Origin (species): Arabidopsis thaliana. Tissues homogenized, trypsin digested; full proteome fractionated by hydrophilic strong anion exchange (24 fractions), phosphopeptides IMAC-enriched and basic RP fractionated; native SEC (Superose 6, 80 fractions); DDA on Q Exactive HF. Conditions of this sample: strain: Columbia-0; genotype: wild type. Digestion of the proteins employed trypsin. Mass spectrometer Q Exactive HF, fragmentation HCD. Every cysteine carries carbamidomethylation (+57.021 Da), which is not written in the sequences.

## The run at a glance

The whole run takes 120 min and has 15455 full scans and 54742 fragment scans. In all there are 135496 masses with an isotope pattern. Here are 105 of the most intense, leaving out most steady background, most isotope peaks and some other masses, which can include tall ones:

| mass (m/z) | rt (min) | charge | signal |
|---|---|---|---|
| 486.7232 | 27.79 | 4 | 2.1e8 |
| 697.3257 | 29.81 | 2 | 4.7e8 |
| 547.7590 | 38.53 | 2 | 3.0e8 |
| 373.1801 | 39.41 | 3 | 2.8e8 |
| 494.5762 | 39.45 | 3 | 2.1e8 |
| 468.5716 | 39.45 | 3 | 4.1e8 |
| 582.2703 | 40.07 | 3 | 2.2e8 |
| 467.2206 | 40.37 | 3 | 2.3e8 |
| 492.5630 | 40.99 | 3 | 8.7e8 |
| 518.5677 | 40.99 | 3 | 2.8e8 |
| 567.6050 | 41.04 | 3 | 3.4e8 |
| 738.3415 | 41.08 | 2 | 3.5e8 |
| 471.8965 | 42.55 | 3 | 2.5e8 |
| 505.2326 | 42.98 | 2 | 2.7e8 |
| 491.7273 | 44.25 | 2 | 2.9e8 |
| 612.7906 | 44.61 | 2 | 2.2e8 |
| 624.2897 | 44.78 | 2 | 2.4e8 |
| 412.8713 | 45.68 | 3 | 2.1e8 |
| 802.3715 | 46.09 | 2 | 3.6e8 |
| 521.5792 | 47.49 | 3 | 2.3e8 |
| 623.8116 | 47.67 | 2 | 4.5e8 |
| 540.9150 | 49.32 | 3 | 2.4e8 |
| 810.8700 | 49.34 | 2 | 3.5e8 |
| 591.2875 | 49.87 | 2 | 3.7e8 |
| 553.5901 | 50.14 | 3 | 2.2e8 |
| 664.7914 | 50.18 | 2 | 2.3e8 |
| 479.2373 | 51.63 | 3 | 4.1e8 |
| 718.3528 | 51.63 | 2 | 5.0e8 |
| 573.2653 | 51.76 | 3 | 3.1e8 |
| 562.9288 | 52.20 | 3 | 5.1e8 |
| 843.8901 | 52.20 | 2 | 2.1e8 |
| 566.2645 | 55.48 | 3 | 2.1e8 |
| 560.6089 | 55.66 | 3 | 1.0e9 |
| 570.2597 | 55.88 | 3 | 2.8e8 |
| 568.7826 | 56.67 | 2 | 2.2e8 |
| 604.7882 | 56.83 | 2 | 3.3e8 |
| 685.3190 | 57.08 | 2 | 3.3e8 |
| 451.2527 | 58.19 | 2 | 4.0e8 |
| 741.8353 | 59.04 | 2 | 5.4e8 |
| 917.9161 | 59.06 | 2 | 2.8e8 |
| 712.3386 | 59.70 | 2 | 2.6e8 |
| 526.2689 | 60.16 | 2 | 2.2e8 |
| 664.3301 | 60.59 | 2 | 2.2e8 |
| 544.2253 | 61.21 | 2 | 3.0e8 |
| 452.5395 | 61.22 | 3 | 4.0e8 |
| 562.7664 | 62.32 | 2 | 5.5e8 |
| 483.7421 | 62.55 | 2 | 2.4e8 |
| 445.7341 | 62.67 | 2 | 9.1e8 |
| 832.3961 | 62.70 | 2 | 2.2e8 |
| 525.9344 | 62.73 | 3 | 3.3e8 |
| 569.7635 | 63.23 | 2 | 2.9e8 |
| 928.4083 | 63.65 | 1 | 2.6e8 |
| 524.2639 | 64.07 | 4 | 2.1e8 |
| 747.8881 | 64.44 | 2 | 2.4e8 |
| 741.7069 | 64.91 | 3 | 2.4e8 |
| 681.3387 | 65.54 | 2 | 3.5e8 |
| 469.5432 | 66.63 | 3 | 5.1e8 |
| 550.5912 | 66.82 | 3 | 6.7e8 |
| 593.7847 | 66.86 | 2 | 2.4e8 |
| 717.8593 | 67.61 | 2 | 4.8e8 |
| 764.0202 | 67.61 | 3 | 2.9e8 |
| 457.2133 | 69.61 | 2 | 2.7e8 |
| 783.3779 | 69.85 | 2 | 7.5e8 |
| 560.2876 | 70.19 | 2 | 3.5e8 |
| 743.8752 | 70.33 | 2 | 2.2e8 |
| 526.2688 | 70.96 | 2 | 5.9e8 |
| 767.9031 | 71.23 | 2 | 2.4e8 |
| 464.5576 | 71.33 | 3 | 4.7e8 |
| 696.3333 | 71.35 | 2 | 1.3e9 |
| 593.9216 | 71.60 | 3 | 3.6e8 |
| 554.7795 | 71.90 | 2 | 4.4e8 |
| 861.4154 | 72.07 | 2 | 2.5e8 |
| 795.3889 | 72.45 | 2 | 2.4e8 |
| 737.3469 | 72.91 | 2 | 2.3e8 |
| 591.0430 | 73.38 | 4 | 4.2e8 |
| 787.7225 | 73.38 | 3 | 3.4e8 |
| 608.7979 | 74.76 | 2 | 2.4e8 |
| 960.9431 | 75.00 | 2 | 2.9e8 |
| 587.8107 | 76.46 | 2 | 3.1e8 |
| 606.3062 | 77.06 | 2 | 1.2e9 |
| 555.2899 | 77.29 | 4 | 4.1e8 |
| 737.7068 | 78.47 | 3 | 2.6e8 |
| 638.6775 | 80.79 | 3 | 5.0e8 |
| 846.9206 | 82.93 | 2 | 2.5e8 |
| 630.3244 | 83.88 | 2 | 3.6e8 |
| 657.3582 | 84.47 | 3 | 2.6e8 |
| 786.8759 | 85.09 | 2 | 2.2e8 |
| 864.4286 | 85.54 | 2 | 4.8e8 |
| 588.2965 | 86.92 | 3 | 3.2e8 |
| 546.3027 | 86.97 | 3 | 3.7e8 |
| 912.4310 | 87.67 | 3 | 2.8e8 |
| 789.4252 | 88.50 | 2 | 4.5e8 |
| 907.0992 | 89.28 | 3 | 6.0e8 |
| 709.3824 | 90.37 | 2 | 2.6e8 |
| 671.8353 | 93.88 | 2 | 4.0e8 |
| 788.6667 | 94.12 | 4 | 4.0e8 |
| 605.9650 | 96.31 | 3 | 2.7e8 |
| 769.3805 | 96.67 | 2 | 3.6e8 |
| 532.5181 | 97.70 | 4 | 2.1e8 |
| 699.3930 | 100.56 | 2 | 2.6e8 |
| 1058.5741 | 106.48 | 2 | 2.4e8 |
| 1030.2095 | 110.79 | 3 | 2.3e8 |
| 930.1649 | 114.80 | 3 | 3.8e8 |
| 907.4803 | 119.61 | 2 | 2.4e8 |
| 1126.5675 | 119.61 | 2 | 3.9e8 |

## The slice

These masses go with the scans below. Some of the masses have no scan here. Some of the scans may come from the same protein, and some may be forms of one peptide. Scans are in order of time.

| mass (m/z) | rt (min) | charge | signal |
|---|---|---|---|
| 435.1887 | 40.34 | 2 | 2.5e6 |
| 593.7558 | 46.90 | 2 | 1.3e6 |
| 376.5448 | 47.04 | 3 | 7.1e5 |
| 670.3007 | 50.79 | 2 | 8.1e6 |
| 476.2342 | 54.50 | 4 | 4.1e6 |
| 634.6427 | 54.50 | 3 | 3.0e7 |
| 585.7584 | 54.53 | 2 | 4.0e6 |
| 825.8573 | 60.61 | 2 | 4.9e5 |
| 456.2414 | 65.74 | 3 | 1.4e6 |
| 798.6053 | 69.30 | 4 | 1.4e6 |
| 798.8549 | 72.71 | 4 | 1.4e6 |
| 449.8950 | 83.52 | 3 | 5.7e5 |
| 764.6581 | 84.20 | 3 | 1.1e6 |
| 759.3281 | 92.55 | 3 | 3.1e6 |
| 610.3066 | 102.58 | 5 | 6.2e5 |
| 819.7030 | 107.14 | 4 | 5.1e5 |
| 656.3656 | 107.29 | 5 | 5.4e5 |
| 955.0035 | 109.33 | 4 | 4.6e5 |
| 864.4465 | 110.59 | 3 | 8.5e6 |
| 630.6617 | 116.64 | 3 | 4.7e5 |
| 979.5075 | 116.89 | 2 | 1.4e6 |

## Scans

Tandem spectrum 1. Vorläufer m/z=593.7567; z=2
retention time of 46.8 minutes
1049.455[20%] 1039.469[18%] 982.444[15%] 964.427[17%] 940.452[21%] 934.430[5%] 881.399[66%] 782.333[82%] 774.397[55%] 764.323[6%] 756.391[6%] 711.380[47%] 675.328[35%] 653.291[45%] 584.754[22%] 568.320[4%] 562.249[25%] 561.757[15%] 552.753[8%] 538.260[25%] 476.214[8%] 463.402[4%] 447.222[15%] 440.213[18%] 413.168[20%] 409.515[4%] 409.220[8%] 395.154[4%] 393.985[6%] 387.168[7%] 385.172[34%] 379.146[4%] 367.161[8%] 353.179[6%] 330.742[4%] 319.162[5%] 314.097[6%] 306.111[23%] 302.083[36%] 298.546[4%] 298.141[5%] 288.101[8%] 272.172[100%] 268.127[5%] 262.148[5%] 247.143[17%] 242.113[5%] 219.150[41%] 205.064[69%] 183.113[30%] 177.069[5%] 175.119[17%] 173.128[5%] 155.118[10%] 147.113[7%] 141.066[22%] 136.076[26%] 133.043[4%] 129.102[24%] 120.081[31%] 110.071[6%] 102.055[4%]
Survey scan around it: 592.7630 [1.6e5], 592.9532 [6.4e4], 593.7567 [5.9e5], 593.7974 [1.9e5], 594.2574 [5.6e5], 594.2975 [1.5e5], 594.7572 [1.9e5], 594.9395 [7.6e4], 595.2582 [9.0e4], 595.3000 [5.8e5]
Assignment: M(+15.99)GTVEDEFSR (confidence 99%)
From: Autophagy protein 5 (ATG5, Q9FFI2)
Matched peaks: y1+ (175.119), y2+ (262.148), y3+ (409.220), y4+ (538.260), y5+ (653.291), y6+ (782.333), y7+ (881.399), y8+ (982.444), y9+ (1039.469), b2+ (205.064), b3+ (306.111), y6-H2O+ (764.323), y8-H2O+ (964.427), b2-CH4SO+ (141.066), b3-CH4SO+ (242.113), b3-H2O+ (288.101), b4-H2O+ (387.168), a2+ (177.069), p-CH4SO++ (561.757), p-H2O++ (584.754), imm E (102.055), imm F (120.081)

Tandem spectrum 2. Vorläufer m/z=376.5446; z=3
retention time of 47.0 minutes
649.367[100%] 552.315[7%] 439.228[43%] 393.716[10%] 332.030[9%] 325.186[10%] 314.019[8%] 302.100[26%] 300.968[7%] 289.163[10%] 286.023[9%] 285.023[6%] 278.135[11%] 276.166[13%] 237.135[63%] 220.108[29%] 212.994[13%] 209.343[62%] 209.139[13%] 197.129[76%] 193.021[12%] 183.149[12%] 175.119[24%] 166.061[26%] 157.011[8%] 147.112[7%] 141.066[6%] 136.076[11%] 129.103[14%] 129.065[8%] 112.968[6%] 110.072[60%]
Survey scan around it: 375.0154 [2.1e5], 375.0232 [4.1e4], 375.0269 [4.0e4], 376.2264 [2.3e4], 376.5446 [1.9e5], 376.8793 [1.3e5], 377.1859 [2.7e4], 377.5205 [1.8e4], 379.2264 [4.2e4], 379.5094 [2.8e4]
Assignment: ELVHPIYTR (confidence 99%)
From: F17A17.37 protein (ATHA2-1, Q9SFB1)
Matched peaks: y1+ (175.119), y2+ (276.166), y3+ (439.228), y4+ (552.315), y5+ (649.367), y5++ (325.186), y6++ (393.716), imm H (110.072), imm Y (136.076)

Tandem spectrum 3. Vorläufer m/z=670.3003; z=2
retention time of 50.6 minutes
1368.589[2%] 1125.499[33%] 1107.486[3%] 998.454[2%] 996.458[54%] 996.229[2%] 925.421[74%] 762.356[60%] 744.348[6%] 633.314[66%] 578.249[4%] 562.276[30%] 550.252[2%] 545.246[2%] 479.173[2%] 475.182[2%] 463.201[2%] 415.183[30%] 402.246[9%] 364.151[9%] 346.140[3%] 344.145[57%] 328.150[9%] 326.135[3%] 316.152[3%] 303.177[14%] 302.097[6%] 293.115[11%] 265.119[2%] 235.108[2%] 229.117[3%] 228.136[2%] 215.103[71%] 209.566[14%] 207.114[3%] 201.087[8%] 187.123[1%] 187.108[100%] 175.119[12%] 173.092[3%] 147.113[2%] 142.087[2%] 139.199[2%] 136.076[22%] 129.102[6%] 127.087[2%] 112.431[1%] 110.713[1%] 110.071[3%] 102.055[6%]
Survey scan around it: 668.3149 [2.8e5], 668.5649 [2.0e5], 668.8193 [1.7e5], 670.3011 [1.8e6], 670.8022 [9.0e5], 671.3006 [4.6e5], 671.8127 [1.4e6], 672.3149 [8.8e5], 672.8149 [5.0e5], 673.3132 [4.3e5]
Assignment: DVEAYEACVQR (confidence 99%)
From: Beclin-1-like protein (ATG6, Q9M367)
Matched peaks: y1+ (175.119), y2+ (303.177), y3+ (402.246), y4+ (562.276), y5+ (633.314), y6+ (762.356), y7+ (925.421), y8+ (996.458), y9+ (1125.499), b2+ (215.103), b3+ (344.145), b4+ (415.183), b5+ (578.249), y4-NH3+ (545.246), y6-H2O+ (744.348), y9-H2O+ (1107.486), b3-H2O+ (326.135), a2+ (187.108), a3+ (316.152), a5+ (550.252), EA-CO internal (173.092), EA internal (201.087), AY-CO internal (207.114), VQ internal (228.136), VE internal (229.117), AY internal (235.108), YE-CO internal (265.119), YE internal (293.115), EAY-H2O internal (346.140), EAY internal (364.151), imm E (102.055), imm Y (136.076)

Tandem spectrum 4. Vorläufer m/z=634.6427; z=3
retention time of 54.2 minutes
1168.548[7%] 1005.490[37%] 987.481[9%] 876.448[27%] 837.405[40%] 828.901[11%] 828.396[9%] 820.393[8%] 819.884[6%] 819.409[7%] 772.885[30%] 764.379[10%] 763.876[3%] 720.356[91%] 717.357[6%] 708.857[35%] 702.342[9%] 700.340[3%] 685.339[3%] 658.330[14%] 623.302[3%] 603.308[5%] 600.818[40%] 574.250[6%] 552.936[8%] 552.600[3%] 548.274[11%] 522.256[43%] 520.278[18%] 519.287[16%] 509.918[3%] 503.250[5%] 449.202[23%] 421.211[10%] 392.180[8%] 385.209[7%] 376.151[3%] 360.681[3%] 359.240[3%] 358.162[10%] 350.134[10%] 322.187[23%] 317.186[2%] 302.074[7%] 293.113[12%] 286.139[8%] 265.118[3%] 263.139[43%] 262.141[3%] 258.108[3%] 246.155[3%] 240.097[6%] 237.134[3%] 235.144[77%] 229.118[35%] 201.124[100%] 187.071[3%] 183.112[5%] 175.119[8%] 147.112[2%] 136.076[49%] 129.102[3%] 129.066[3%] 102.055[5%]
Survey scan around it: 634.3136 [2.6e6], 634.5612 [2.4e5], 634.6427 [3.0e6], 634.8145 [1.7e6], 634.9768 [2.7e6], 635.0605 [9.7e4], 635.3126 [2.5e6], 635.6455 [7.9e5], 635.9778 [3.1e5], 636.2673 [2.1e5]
Assignment: DLEQTDYPVRHPEFR (confidence 99%)
From: Serine/threonine protein phosphatase 2A 55 kDa regulatory subunit B beta isoform (PP2AB2, Q39247)
Matched peaks: y1+ (175.119), y2+ (322.187), y5+ (685.339), y8++ (519.287), y9++ (600.818), y10++ (658.330), y11++ (708.857), y12++ (772.885), y13++ (837.405), b2+ (229.118), b3+ (358.162), y11-NH3++ (700.340), y12-H2O++ (763.876), y12-NH3++ (764.379), y13-H2O++ (828.396), y13-NH3++ (828.901), a2+ (201.124), EQ-H2O internal (240.097), EQ internal (258.108), DYP internal (376.151), imm E (102.055), imm Y (136.076)

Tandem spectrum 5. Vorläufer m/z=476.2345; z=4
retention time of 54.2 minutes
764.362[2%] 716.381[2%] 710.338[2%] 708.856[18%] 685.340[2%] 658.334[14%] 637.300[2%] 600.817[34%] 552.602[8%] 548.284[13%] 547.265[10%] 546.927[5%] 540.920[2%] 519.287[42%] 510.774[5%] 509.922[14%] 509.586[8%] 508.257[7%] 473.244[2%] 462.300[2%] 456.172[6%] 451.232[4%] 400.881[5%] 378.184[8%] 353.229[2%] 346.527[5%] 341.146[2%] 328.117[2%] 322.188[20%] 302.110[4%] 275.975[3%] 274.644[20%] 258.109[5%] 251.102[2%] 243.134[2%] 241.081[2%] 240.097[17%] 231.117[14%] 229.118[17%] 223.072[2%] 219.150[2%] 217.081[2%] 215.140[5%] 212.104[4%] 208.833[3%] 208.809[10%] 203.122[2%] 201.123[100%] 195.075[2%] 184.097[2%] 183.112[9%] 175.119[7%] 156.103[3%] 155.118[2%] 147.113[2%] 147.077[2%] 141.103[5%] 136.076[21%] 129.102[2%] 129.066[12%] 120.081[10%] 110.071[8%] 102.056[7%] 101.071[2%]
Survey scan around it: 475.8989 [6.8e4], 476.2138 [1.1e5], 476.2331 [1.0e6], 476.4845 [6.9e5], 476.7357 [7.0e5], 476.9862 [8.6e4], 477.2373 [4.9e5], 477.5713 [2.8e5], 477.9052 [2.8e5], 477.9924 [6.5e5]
Same neutral mass as scan 4, at another charge and at about the same time. Shared peaks include that scan's b2+, y1+, y2+, y5+, y8++, y9++, y10++ and y11++.
Assignment: DLEQTDYPVRHPEFR (confidence 99%)
From: Serine/threonine protein phosphatase 2A 55 kDa regulatory subunit B beta isoform (PP2AB2, Q39247)
Matched peaks: y1+ (175.119), y2+ (322.188), y3+ (451.232), y4+ (548.284), y4++ (274.644), y5+ (685.340), y8++ (519.287), y8+++ (346.527), y9++ (600.817), y9+++ (400.881), y10++ (658.334), y11++ (708.856), b2+ (229.118), y8-NH3++ (510.774), a2+ (201.123), LE-CO internal (215.140), TD internal (217.081), EQ-H2O internal (240.097), LE internal (243.134), EQ internal (258.109), PVR internal (353.229), PVRHPE internal (716.381), imm Q (101.071), imm E (102.056), imm H (110.071), imm F (120.081), imm Y (136.076)

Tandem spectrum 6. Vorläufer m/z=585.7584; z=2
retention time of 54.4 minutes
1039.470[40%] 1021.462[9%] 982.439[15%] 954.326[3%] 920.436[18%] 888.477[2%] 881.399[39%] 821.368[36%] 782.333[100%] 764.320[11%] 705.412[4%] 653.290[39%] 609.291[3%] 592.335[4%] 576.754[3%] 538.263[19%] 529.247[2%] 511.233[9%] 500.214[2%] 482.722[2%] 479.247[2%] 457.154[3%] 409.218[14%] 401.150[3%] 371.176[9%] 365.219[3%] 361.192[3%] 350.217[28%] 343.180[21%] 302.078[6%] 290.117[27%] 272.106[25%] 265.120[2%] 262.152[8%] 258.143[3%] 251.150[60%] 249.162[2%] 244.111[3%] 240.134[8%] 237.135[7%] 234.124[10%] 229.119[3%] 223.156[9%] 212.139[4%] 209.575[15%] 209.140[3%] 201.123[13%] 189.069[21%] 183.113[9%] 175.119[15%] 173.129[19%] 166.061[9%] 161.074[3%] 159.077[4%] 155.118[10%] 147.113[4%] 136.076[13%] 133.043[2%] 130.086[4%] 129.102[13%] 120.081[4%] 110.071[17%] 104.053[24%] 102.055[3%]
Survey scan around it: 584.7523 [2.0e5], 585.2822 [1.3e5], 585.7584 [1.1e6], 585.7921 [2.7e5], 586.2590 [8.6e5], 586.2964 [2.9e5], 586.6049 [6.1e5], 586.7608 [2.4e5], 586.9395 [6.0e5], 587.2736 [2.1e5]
Against scan 1, this peptide measures about 16.00 Da lighter. Recurring here: that scan's y2+, y3+, y4+, y5+, y6+, y7+, y8+ and y9+. Shifted by that mass: that scan's b2+ to 189.069, b3+ to 290.117.
Assignment: MGTVEDEFSR (confidence 99%)
From: Autophagy protein 5 (ATG5, Q9FFI2)
Matched peaks: y1+ (175.119), y2+ (262.152), y3+ (409.218), y4+ (538.263), y5+ (653.290), y6+ (782.333), y7+ (881.399), y8+ (982.439), y9+ (1039.470), b2+ (189.069), b3+ (290.117), y6-H2O+ (764.320), y8-H2O++ (482.722), y9-H2O+ (1021.462), y9-H2O++ (511.233), b3-H2O+ (272.106), b4-H2O+ (371.176), b5-H2O+ (500.214), a2+ (161.074), p-H2O++ (576.754), GT internal (159.077), TV-CO internal (173.129), TV-H2O internal (183.113), TV internal (201.123), VE internal (229.119), GTV-H2O internal (240.134), GTV internal (258.143), imm E (102.055), imm M (104.053), imm F (120.081)
Probable second peptide in the scan: LHVPDEDFAK [z=2] - y1+ (147.113), b2+ (251.150), b3+ (350.217), y3+ (365.219), y5+ (609.291), y7+ (821.368), y8+ (920.436)

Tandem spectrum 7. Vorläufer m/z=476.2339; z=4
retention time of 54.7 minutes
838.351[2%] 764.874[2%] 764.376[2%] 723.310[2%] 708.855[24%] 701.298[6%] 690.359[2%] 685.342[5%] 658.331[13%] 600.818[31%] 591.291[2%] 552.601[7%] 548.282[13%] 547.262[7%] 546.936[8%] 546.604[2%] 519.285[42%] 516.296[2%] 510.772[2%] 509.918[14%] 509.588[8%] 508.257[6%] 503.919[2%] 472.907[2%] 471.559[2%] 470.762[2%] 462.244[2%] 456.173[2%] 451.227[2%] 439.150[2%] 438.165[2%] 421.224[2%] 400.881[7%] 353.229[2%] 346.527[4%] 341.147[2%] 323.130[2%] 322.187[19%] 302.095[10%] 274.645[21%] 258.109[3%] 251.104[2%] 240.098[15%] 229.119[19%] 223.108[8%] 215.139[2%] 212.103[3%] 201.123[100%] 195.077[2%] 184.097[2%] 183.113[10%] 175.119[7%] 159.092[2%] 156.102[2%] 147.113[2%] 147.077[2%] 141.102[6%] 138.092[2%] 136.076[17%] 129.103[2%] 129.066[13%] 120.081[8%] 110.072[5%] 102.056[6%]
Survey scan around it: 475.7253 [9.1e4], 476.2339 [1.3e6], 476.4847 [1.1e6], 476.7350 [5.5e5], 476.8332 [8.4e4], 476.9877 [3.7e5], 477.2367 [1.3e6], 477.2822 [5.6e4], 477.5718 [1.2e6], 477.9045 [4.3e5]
The same neutral mass as scan 4, in a different charge state. Recurring here: scan 4's b2+, y1+, y2+, y5+, y8++, y9++, y10++ and y11++.
Assignment: DLEQTDYPVRHPEFR (confidence 99%)
From: Serine/threonine protein phosphatase 2A 55 kDa regulatory subunit B beta isoform (PP2AB2, Q39247)
Matched peaks: y1+ (175.119), y2+ (322.187), y3+ (451.227), y4+ (548.282), y4++ (274.645), y5+ (685.342), y6++ (421.224), y7++ (470.762), y8++ (519.285), y8+++ (346.527), y9++ (600.818), y9+++ (400.881), y10++ (658.331), y11++ (708.855), y11+++ (472.907), b2+ (229.119), y7-NH3++ (462.244), y8-NH3++ (510.772), y12-NH3++ (764.376), a2+ (201.123), EQ-H2O internal (240.098), EQ internal (258.109), PVR internal (353.229), YPVR internal (516.296), imm E (102.056), imm H (110.072), imm F (120.081), imm Y (136.076), y12-NH3++ isotope (764.874)

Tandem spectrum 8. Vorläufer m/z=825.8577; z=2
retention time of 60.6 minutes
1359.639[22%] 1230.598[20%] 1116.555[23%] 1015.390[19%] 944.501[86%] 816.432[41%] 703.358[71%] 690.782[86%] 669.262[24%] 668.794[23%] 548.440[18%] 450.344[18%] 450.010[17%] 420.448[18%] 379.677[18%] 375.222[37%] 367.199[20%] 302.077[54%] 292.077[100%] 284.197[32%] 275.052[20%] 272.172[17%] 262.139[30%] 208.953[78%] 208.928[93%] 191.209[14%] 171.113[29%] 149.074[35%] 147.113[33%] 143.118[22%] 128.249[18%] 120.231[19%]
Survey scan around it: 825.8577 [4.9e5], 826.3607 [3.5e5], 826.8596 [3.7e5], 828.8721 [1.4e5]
Assignment: MCENGDGALGDGVLDK (confidence 99%)
From: E3 ubiquitin-protein ligase RMA (MUSE1, Q8RXF2)
Matched peaks: y1+ (147.113), y2+ (262.139), y3+ (375.222), y7+ (703.358), y8+ (816.432), y10+ (944.501), y12+ (1116.555), y13+ (1230.598), y14+ (1359.639), b2+ (292.077)

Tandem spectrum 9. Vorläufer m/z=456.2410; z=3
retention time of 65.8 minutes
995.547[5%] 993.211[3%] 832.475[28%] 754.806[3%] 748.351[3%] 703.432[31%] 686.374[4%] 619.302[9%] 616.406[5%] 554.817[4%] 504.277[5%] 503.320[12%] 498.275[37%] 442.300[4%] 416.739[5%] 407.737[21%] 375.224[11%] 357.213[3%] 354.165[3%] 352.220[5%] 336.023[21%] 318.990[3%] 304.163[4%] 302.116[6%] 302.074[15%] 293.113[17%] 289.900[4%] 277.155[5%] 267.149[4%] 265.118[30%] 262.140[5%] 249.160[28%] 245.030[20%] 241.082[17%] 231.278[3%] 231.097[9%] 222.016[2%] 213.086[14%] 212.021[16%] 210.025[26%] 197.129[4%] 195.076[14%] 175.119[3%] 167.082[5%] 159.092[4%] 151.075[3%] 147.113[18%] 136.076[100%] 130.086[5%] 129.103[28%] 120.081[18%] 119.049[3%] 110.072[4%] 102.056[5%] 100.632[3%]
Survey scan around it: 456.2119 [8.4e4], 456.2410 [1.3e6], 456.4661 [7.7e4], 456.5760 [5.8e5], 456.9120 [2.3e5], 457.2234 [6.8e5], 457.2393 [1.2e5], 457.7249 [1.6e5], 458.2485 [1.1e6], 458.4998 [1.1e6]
Assignment: EELYESLKLDK (confidence 99%)
From: Ribonuclease H2 subunit A (At2g25100, Q9SEZ6)
Matched peaks: y1+ (147.113), y2+ (262.140), y3+ (375.224), y4+ (503.320), y5+ (616.406), y6+ (703.432), y6++ (352.220), y7+ (832.475), y7++ (416.739), y8+ (995.547), y8++ (498.275), y9++ (554.817), y1-H2O+ (129.103), y1-NH3+ (130.086), y3-H2O+ (357.213), y7-H2O++ (407.737), b2-H2O+ (241.082), b3-H2O+ (354.165), a1+ (102.056), a2+ (231.097), LY-CO internal (249.160), YE-CO internal (265.118), LY internal (277.155), YE internal (293.113), SLKL internal (442.300), imm Y (136.076)

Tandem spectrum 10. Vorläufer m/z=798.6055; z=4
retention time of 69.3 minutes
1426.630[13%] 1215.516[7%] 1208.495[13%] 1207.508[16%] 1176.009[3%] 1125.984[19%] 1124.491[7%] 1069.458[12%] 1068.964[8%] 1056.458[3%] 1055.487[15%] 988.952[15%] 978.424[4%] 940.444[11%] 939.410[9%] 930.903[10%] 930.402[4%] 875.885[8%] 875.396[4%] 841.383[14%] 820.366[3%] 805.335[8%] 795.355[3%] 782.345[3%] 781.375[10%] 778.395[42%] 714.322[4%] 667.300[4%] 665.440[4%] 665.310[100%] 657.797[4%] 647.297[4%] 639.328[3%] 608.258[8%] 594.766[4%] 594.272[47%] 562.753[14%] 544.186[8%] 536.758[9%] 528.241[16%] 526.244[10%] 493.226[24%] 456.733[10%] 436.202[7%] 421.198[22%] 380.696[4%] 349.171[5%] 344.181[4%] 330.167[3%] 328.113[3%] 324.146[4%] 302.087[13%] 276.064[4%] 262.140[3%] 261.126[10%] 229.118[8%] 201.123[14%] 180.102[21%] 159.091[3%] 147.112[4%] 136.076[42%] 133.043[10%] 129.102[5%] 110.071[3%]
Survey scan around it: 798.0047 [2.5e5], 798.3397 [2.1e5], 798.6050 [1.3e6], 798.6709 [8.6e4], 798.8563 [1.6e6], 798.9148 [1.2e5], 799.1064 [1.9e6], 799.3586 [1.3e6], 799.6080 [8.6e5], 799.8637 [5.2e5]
Assignment: IM(+15.99)AGHLSDVDCVQWHPNCNYIATGSSDK (confidence 99%)
From: Transcription initiation factor TFIID subunit 5 (TAF5, Q6S7B0)
Matched peaks: y1+ (147.112), y2+ (262.140), y3+ (349.171), y4+ (436.202), y5+ (493.226), y6+ (594.272), y7+ (665.310), y8+ (778.395), y13+ (1426.630), y14++ (782.345), y15++ (875.396), y16++ (939.410), y20++ (1176.009), b2+ (261.126), b5+ (526.244), b6+ (639.328), b8+ (841.383), b8++ (421.198), b9+ (940.444), b10+ (1055.487), b10++ (528.241), b11+ (1215.516), b11++ (608.258), b12++ (657.797), b17++ (988.952), b18++ (1068.964), b19++ (1125.984), b20++ (1207.508), b20+++ (805.335), y1-H2O+ (129.102), y7-H2O+ (647.297), y8-H2O++ (380.696), y16-H2O++ (930.402), y16-NH3++ (930.903), LS internal (201.123), DC internal (276.064), WH internal (324.146), imm H (110.071), imm C(cam) (133.043), imm Y (136.076), imm W (159.091), b18++ isotope (1069.458)

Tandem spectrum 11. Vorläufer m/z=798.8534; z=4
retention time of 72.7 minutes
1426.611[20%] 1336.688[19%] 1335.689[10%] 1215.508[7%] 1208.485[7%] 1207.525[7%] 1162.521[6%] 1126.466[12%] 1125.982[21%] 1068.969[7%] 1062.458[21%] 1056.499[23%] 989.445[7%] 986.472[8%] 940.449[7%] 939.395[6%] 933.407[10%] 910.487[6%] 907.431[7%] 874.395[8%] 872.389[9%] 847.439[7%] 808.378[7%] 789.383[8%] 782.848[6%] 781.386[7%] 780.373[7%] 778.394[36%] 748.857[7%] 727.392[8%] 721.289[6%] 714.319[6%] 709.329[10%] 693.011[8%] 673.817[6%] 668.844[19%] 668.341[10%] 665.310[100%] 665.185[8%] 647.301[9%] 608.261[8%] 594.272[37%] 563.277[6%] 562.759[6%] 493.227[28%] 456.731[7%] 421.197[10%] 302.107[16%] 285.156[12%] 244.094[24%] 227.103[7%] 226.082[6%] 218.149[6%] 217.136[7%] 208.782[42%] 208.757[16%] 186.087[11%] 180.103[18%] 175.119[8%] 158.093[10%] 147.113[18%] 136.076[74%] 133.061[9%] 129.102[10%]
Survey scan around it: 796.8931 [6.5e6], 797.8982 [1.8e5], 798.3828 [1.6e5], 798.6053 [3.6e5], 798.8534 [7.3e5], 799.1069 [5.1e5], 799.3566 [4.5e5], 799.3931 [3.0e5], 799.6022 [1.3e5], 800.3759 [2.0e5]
Relative to scan 10, the neutral mass is about 0.99 Da heavier. Shared peaks include scan 10's b11+, b11++, b18++, y1+, y5+, y6+, y7+ and y8+. Moved by the same mass, divided by the ion's charge: that scan's b19++ to 1126.466, y14++ to 782.848.
Assignment: IM(+15.99)AGHLSDVDCVQWHPNCN(+0.98)YIATGSSDK (confidence 50%) or IM(+15.99)AGHLSDVDCVQWHPNCNYIATGSSDK as its M+1 isotope (confidence 35%)
Either deamidation, or the instrument picked a heavier isotope.
From: Transcription initiation factor TFIID subunit 5 (TAF5, Q6S7B0)
Matched peaks (first sequence): y1+ (147.113), y5+ (493.227), y6+ (594.272), y7+ (665.310), y8+ (778.394), y10+ (1056.499), y13++ (714.319), y14++ (782.848), y17++ (989.445), b8++ (421.197), b9+ (940.449), b11+ (1215.508), b11++ (608.261), b18++ (1068.969), b19++ (1126.466), y1-H2O+ (129.102), y7-H2O+ (647.301), b15-H2O++ (874.395), imm Y (136.076)

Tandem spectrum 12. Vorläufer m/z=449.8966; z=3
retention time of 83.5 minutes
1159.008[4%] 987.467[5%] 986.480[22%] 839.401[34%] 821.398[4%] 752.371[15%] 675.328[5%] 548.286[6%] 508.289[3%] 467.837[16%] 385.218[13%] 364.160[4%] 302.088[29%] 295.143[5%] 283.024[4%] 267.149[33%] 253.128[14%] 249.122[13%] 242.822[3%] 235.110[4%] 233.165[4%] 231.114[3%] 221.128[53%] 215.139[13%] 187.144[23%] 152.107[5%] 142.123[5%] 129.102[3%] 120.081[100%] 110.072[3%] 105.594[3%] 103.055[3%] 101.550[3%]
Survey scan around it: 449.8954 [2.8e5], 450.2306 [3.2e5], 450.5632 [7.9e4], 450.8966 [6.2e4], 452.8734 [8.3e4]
Assignment: ITFFSGFYHTK (confidence 99%)
From: F17A17.37 protein (ATHA2-1, Q9SFB1)
Matched peaks: y3+ (385.218), y4+ (548.286), y6+ (752.371), y7+ (839.401), y8+ (986.480), b2+ (215.139), y1-H2O+ (129.102), y7-H2O+ (821.398), a2+ (187.144), TF-CO internal (221.128), TF-H2O internal (231.114), TF internal (249.122), FF-CO internal (267.149), FF internal (295.143), imm H (110.072), imm F (120.081)

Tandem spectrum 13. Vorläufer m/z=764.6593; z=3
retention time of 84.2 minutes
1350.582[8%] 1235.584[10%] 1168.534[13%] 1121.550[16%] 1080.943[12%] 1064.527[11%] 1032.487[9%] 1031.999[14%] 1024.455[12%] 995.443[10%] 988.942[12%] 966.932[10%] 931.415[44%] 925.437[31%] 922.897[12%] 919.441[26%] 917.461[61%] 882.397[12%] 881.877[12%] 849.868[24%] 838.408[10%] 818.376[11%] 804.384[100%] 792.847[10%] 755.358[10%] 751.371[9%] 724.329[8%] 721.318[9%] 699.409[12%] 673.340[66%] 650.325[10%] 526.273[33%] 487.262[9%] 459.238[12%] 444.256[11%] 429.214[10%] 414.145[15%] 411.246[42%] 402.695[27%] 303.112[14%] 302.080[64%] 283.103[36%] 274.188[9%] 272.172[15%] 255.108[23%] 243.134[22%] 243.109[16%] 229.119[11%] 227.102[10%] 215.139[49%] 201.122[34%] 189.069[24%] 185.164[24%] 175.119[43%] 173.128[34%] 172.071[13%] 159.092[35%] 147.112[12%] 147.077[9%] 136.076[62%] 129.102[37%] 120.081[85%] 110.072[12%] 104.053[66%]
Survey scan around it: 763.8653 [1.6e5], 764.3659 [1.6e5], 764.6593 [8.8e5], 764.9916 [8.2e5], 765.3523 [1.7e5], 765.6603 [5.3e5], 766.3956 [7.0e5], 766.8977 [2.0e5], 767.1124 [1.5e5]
Assignment: MGNGAYNSM(+15.99)DNGFLMFDHVR (confidence 99%)
From: Peroxisomal acyl-coenzyme A oxidase 1 (ACX1, O65202)
Matched peaks: y1+ (175.119), y2+ (274.188), y3+ (411.246), y4+ (526.273), y5+ (673.340), y6+ (804.384), y6++ (402.695), y7+ (917.461), y7++ (459.238), y8+ (1064.527), y9+ (1121.550), y10+ (1235.584), y13++ (792.847), y14++ (849.868), y15++ (931.415), y16++ (966.932), y17++ (995.443), b2+ (189.069), b3+ (303.112), y15-NH3++ (922.897), b5-NH3+ (414.145), GN internal (172.071), NGA internal (243.109), imm M (104.053), imm H (110.072), imm F (120.081), imm Y (136.076)

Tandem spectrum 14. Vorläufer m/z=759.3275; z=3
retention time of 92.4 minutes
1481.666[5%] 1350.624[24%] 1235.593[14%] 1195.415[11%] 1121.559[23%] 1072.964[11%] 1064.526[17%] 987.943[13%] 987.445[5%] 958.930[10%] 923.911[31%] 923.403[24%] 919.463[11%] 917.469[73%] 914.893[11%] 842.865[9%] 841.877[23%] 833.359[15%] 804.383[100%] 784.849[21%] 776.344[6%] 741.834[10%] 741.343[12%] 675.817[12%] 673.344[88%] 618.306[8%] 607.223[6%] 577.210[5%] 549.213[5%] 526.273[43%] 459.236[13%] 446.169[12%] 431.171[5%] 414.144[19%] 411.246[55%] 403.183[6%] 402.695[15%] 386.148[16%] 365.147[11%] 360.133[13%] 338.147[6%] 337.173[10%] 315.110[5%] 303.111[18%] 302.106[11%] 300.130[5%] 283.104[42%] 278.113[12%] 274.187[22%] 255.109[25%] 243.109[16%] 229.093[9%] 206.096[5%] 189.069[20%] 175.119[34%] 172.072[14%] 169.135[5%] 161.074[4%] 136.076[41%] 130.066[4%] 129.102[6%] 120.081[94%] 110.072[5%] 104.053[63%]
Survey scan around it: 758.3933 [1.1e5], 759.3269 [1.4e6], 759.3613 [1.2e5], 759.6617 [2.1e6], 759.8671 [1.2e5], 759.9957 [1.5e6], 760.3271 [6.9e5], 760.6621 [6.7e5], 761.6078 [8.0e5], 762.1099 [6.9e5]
Relative to scan 13, this peptide measures about 16.00 Da lighter. Shared peaks include that scan's y5+, y6+, y6++, y7+, y7++, y8+, y9+ and y10+. Shifted by that mass, divided by the ion's charge: scan 13's y13++ to 784.849, y14++ to 841.877, y15++ to 923.403, y16++ to 958.930, y17++ to 987.445.
Assignment: MGNGAYNSMDNGFLMFDHVR (confidence 99%)
From: Peroxisomal acyl-coenzyme A oxidase 1 (ACX1, O65202)
Matched peaks: y1+ (175.119), y2+ (274.187), y3+ (411.246), y4+ (526.273), y5+ (673.344), y5++ (337.173), y6+ (804.383), y6++ (402.695), y7+ (917.469), y7++ (459.236), y8+ (1064.526), y9+ (1121.559), y10+ (1235.593), y10++ (618.306), y11+ (1350.624), y11++ (675.817), y12+ (1481.666), y12++ (741.343), y13++ (784.849), y14++ (841.877), y15++ (923.403), y16++ (958.930), y17++ (987.445), y19++ (1072.964), b2+ (189.069), b3+ (303.111), b4+ (360.133), b5+ (431.171), y13-NH3++ (776.344), y14-NH3++ (833.359), y15-NH3++ (914.893), b5-NH3+ (414.144), b6-NH3+ (577.210), b12-NH3+ (1195.415), a2+ (161.074), GN internal (172.072), GNG internal (229.093), NGA internal (243.109), YN internal (278.113), GNGA internal (300.130), YNS internal (365.147), imm M (104.053), imm H (110.072), imm F (120.081), imm Y (136.076), y15++ isotope (923.911)

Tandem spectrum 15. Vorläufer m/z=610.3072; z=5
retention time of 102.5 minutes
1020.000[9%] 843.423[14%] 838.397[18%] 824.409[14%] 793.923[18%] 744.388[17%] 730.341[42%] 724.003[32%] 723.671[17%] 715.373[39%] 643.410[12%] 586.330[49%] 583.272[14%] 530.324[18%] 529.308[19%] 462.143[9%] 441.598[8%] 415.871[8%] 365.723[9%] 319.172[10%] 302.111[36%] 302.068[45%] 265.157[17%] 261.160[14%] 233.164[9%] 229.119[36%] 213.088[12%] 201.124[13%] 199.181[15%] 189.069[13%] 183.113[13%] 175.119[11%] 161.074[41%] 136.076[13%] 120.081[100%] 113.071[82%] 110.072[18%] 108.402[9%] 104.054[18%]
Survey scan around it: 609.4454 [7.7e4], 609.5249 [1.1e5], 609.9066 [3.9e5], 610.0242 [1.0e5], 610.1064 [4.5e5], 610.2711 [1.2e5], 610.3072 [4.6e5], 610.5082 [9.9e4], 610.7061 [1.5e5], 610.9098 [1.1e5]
Assignment: unknown

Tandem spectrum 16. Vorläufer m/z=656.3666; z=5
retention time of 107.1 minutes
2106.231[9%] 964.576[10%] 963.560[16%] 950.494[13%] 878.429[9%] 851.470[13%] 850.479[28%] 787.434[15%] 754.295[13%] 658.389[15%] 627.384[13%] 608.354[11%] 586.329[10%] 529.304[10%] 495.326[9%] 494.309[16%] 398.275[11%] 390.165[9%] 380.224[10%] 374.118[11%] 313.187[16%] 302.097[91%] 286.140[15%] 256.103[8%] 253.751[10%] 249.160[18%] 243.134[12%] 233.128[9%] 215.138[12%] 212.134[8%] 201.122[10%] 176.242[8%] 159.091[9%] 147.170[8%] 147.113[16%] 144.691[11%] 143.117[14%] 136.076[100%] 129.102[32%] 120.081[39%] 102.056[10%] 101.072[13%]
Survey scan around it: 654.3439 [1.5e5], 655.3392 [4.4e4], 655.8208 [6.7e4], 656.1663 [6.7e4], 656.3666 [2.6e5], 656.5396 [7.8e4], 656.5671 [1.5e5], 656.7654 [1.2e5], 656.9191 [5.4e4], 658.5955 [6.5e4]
Assignment: LKGVPYEYLEEDLPNKTPLLLELNPLHK as its M+2 isotope (confidence 85%)
From: Glutathione S-transferase U1 (GSTU1, Q9ZW30)
Matched peaks: y1+ (147.113), y4+ (494.309), y5+ (608.354), y7+ (850.479), y8+ (963.560), b4+ (398.275), b5+ (495.326), b6+ (658.389), b7+ (787.434), b8+ (950.494), y1-H2O+ (129.102), y3-NH3+ (380.224), EED internal (374.118), PYE internal (390.165), imm E (102.056), imm Y (136.076)

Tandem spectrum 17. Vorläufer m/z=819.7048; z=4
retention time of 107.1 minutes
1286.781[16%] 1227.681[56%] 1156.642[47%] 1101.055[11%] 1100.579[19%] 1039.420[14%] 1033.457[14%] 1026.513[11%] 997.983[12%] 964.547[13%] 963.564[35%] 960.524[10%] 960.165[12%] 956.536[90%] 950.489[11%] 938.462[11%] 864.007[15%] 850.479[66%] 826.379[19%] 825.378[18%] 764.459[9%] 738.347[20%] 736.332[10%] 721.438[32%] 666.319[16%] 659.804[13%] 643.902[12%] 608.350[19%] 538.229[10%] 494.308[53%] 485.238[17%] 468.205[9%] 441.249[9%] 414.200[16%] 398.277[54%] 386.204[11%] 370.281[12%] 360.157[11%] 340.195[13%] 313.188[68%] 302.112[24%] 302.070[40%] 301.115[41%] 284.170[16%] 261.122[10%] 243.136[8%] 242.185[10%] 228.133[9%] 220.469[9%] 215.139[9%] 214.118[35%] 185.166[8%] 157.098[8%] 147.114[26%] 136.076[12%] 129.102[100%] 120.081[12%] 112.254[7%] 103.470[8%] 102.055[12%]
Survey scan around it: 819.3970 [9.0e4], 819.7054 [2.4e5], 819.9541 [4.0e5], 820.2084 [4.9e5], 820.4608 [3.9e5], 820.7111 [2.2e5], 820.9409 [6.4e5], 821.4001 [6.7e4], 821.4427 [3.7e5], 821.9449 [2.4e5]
Assignment: LKGVPYEYLEEDLPNKTPLLLELNPLHK (confidence 99%)
From: Glutathione S-transferase U1 (GSTU1, Q9ZW30)
Matched peaks: y1+ (147.114), y2+ (284.170), y4+ (494.308), y5+ (608.350), y6+ (721.438), y7+ (850.479), y8+ (963.564), y11+ (1286.781), y11++ (643.902), y15++ (864.007), y24+++ (960.165), b2+ (242.185), b4+ (398.277), b8+ (950.489), b19++ (1100.579), b25+++ (960.524), y1-H2O+ (129.102), a4+ (370.281), PNK internal (340.195), imm E (102.055), imm Y (136.076)

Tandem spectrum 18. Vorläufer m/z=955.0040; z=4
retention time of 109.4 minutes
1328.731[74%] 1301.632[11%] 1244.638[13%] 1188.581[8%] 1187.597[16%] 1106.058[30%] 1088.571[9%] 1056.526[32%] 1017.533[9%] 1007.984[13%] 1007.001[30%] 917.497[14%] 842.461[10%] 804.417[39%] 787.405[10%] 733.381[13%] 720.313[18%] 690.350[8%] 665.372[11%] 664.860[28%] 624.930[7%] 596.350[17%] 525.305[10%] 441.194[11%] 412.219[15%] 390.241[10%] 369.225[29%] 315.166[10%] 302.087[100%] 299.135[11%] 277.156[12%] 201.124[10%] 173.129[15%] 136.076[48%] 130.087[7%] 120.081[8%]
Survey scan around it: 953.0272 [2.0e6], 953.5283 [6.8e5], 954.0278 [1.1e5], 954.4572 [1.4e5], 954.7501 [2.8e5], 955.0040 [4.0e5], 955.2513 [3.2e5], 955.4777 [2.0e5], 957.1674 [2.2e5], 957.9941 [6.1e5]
Assignment: VHTSNWIAEINHGLPVEDVVYLPSGGLIATAGGNSVK as its M+2 isotope (confidence 60%)
From: Protein SLOW WALKER 1 (SWA1, O82266), if the peptide is right
Matched peaks: y8+ (733.381), y9+ (804.417), y10+ (917.497), y15++ (664.860), b18++ (1007.001), b19++ (1056.526), b20++ (1106.058), b21++ (1187.597), y1-NH3+ (130.087), YL internal (277.156), PSGG internal (299.135), SGGL internal (315.166), PSGGL internal (412.219), PVED internal (441.194), PSGGLI internal (525.305), imm Y (136.076)

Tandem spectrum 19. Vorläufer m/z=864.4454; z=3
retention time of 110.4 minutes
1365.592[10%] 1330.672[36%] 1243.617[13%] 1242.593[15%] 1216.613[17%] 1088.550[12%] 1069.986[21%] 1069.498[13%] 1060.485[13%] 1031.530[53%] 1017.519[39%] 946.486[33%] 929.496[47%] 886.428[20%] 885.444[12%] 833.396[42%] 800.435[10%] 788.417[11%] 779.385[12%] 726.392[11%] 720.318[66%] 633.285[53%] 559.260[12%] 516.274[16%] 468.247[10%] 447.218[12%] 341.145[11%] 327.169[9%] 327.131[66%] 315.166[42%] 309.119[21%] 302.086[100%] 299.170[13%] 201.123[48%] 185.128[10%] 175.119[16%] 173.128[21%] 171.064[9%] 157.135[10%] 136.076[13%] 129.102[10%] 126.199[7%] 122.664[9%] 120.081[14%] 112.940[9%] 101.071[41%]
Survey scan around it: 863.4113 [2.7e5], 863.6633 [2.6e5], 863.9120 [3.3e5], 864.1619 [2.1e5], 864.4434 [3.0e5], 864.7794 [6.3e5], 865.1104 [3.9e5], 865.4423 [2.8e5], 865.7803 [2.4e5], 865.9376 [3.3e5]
Assignment: no peptide assigned

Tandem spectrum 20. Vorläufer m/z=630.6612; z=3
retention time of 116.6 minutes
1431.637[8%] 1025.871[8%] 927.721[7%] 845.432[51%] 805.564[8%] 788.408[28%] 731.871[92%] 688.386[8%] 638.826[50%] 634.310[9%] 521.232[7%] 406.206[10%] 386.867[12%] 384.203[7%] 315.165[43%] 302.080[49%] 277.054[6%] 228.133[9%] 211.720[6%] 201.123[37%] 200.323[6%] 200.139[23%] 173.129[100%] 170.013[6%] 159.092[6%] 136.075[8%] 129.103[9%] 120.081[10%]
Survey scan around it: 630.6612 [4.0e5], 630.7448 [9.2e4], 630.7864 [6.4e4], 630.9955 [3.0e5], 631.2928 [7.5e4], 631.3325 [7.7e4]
Assignment: SLNLWSLISDVDESRR (confidence 90%)
From: Protein SLOW WALKER 1 (SWA1, O82266)
Matched peaks: y11++ (638.826), y12++ (731.871), y13++ (788.408), y14++ (845.432), b2+ (201.123), b3+ (315.165), a2+ (173.129), LN-CO internal (200.139), LN internal (228.133), imm W (159.092)

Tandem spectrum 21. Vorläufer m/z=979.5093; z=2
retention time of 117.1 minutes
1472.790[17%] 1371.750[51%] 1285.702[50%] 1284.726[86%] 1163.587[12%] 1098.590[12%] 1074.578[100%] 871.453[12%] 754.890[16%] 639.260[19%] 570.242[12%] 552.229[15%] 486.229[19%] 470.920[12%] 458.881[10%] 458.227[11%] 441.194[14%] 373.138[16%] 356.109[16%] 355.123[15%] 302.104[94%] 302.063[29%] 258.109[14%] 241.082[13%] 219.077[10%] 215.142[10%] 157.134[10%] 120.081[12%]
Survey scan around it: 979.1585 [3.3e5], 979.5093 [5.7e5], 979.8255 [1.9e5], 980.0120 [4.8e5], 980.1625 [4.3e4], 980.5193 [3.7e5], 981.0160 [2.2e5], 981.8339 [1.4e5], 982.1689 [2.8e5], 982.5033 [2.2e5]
Assignment: QEDLTSPLPGW(+31.99)IIESLK (confidence 35%)
From: F17A17.37 protein (ATHA2-1, Q9SFB1), if the peptide is right
Matched peaks: y9+ (1074.578), y11+ (1284.726), y12+ (1371.750), y13+ (1472.790), b2+ (258.109), b3+ (373.138), b2-NH3+ (241.082), b3-H2O+ (355.123), b3-NH3+ (356.109), b5-NH3+ (570.242)

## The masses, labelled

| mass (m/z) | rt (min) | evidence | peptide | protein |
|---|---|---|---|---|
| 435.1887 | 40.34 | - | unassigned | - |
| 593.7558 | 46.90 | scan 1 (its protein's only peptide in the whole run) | M(+15.99)GTVEDEFSR | ATG5 (rests on one peptide) |
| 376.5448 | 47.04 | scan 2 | ELVHPIYTR | ATHA2-1 |
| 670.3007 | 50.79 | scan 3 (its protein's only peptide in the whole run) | DVEAYEACVQR | ATG6 (rests on one peptide) |
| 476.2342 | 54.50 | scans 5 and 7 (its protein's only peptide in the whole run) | DLEQTDYPVRHPEFR | PP2AB2 (rests on one peptide) |
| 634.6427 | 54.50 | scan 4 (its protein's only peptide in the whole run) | DLEQTDYPVRHPEFR | PP2AB2 (rests on one peptide) |
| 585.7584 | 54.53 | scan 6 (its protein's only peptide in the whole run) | MGTVEDEFSR | ATG5 (rests on one peptide) |
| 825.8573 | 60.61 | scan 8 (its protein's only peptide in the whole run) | MCENGDGALGDGVLDK | MUSE1 (rests on one peptide) |
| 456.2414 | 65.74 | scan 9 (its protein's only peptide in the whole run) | EELYESLKLDK | At2g25100 (rests on one peptide) |
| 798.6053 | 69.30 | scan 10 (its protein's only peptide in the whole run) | IM(+15.99)AGHLSDVDCVQWHPNCNYIATGSSDK | TAF5 (rests on one peptide) |
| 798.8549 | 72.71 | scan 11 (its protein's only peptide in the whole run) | IM(+15.99)AGHLSDVDCVQWHPNCN(+0.98)YIATGSSDK (uncertain) | TAF5 (rests on one peptide) |
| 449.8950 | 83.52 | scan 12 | ITFFSGFYHTK | ATHA2-1 |
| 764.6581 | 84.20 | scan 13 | MGNGAYNSM(+15.99)DNGFLMFDHVR | ACX1 |
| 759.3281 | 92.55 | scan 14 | MGNGAYNSMDNGFLMFDHVR | ACX1 |
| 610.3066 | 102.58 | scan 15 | unassigned | - |
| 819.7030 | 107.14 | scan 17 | LKGVPYEYLEEDLPNKTPLLLELNPLHK | GSTU1 |
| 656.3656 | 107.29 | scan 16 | LKGVPYEYLEEDLPNKTPLLLELNPLHK as its M+2 isotope | GSTU1 |
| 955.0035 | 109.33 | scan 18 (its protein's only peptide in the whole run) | VHTSNWIAEINHGLPVEDVVYLPSGGLIATAGGNSVK as its M+2 isotope (uncertain) | SWA1, if the peptide is right (rests on one peptide) |
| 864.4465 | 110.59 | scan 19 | unassigned | - |
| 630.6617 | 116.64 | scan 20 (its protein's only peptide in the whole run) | SLNLWSLISDVDESRR | SWA1 (rests on one peptide) |
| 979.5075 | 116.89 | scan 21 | QEDLTSPLPGW(+31.99)IIESLK (only a guess) | ATHA2-1, if the peptide is right |

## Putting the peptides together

- Scans 2 and 12: 2 peptides of F17A17.37 protein (ATHA2-1, Q9SFB1). These scans cover residues 184-192 and 334-344 of its 365 residues. Scan 21 may belong here too.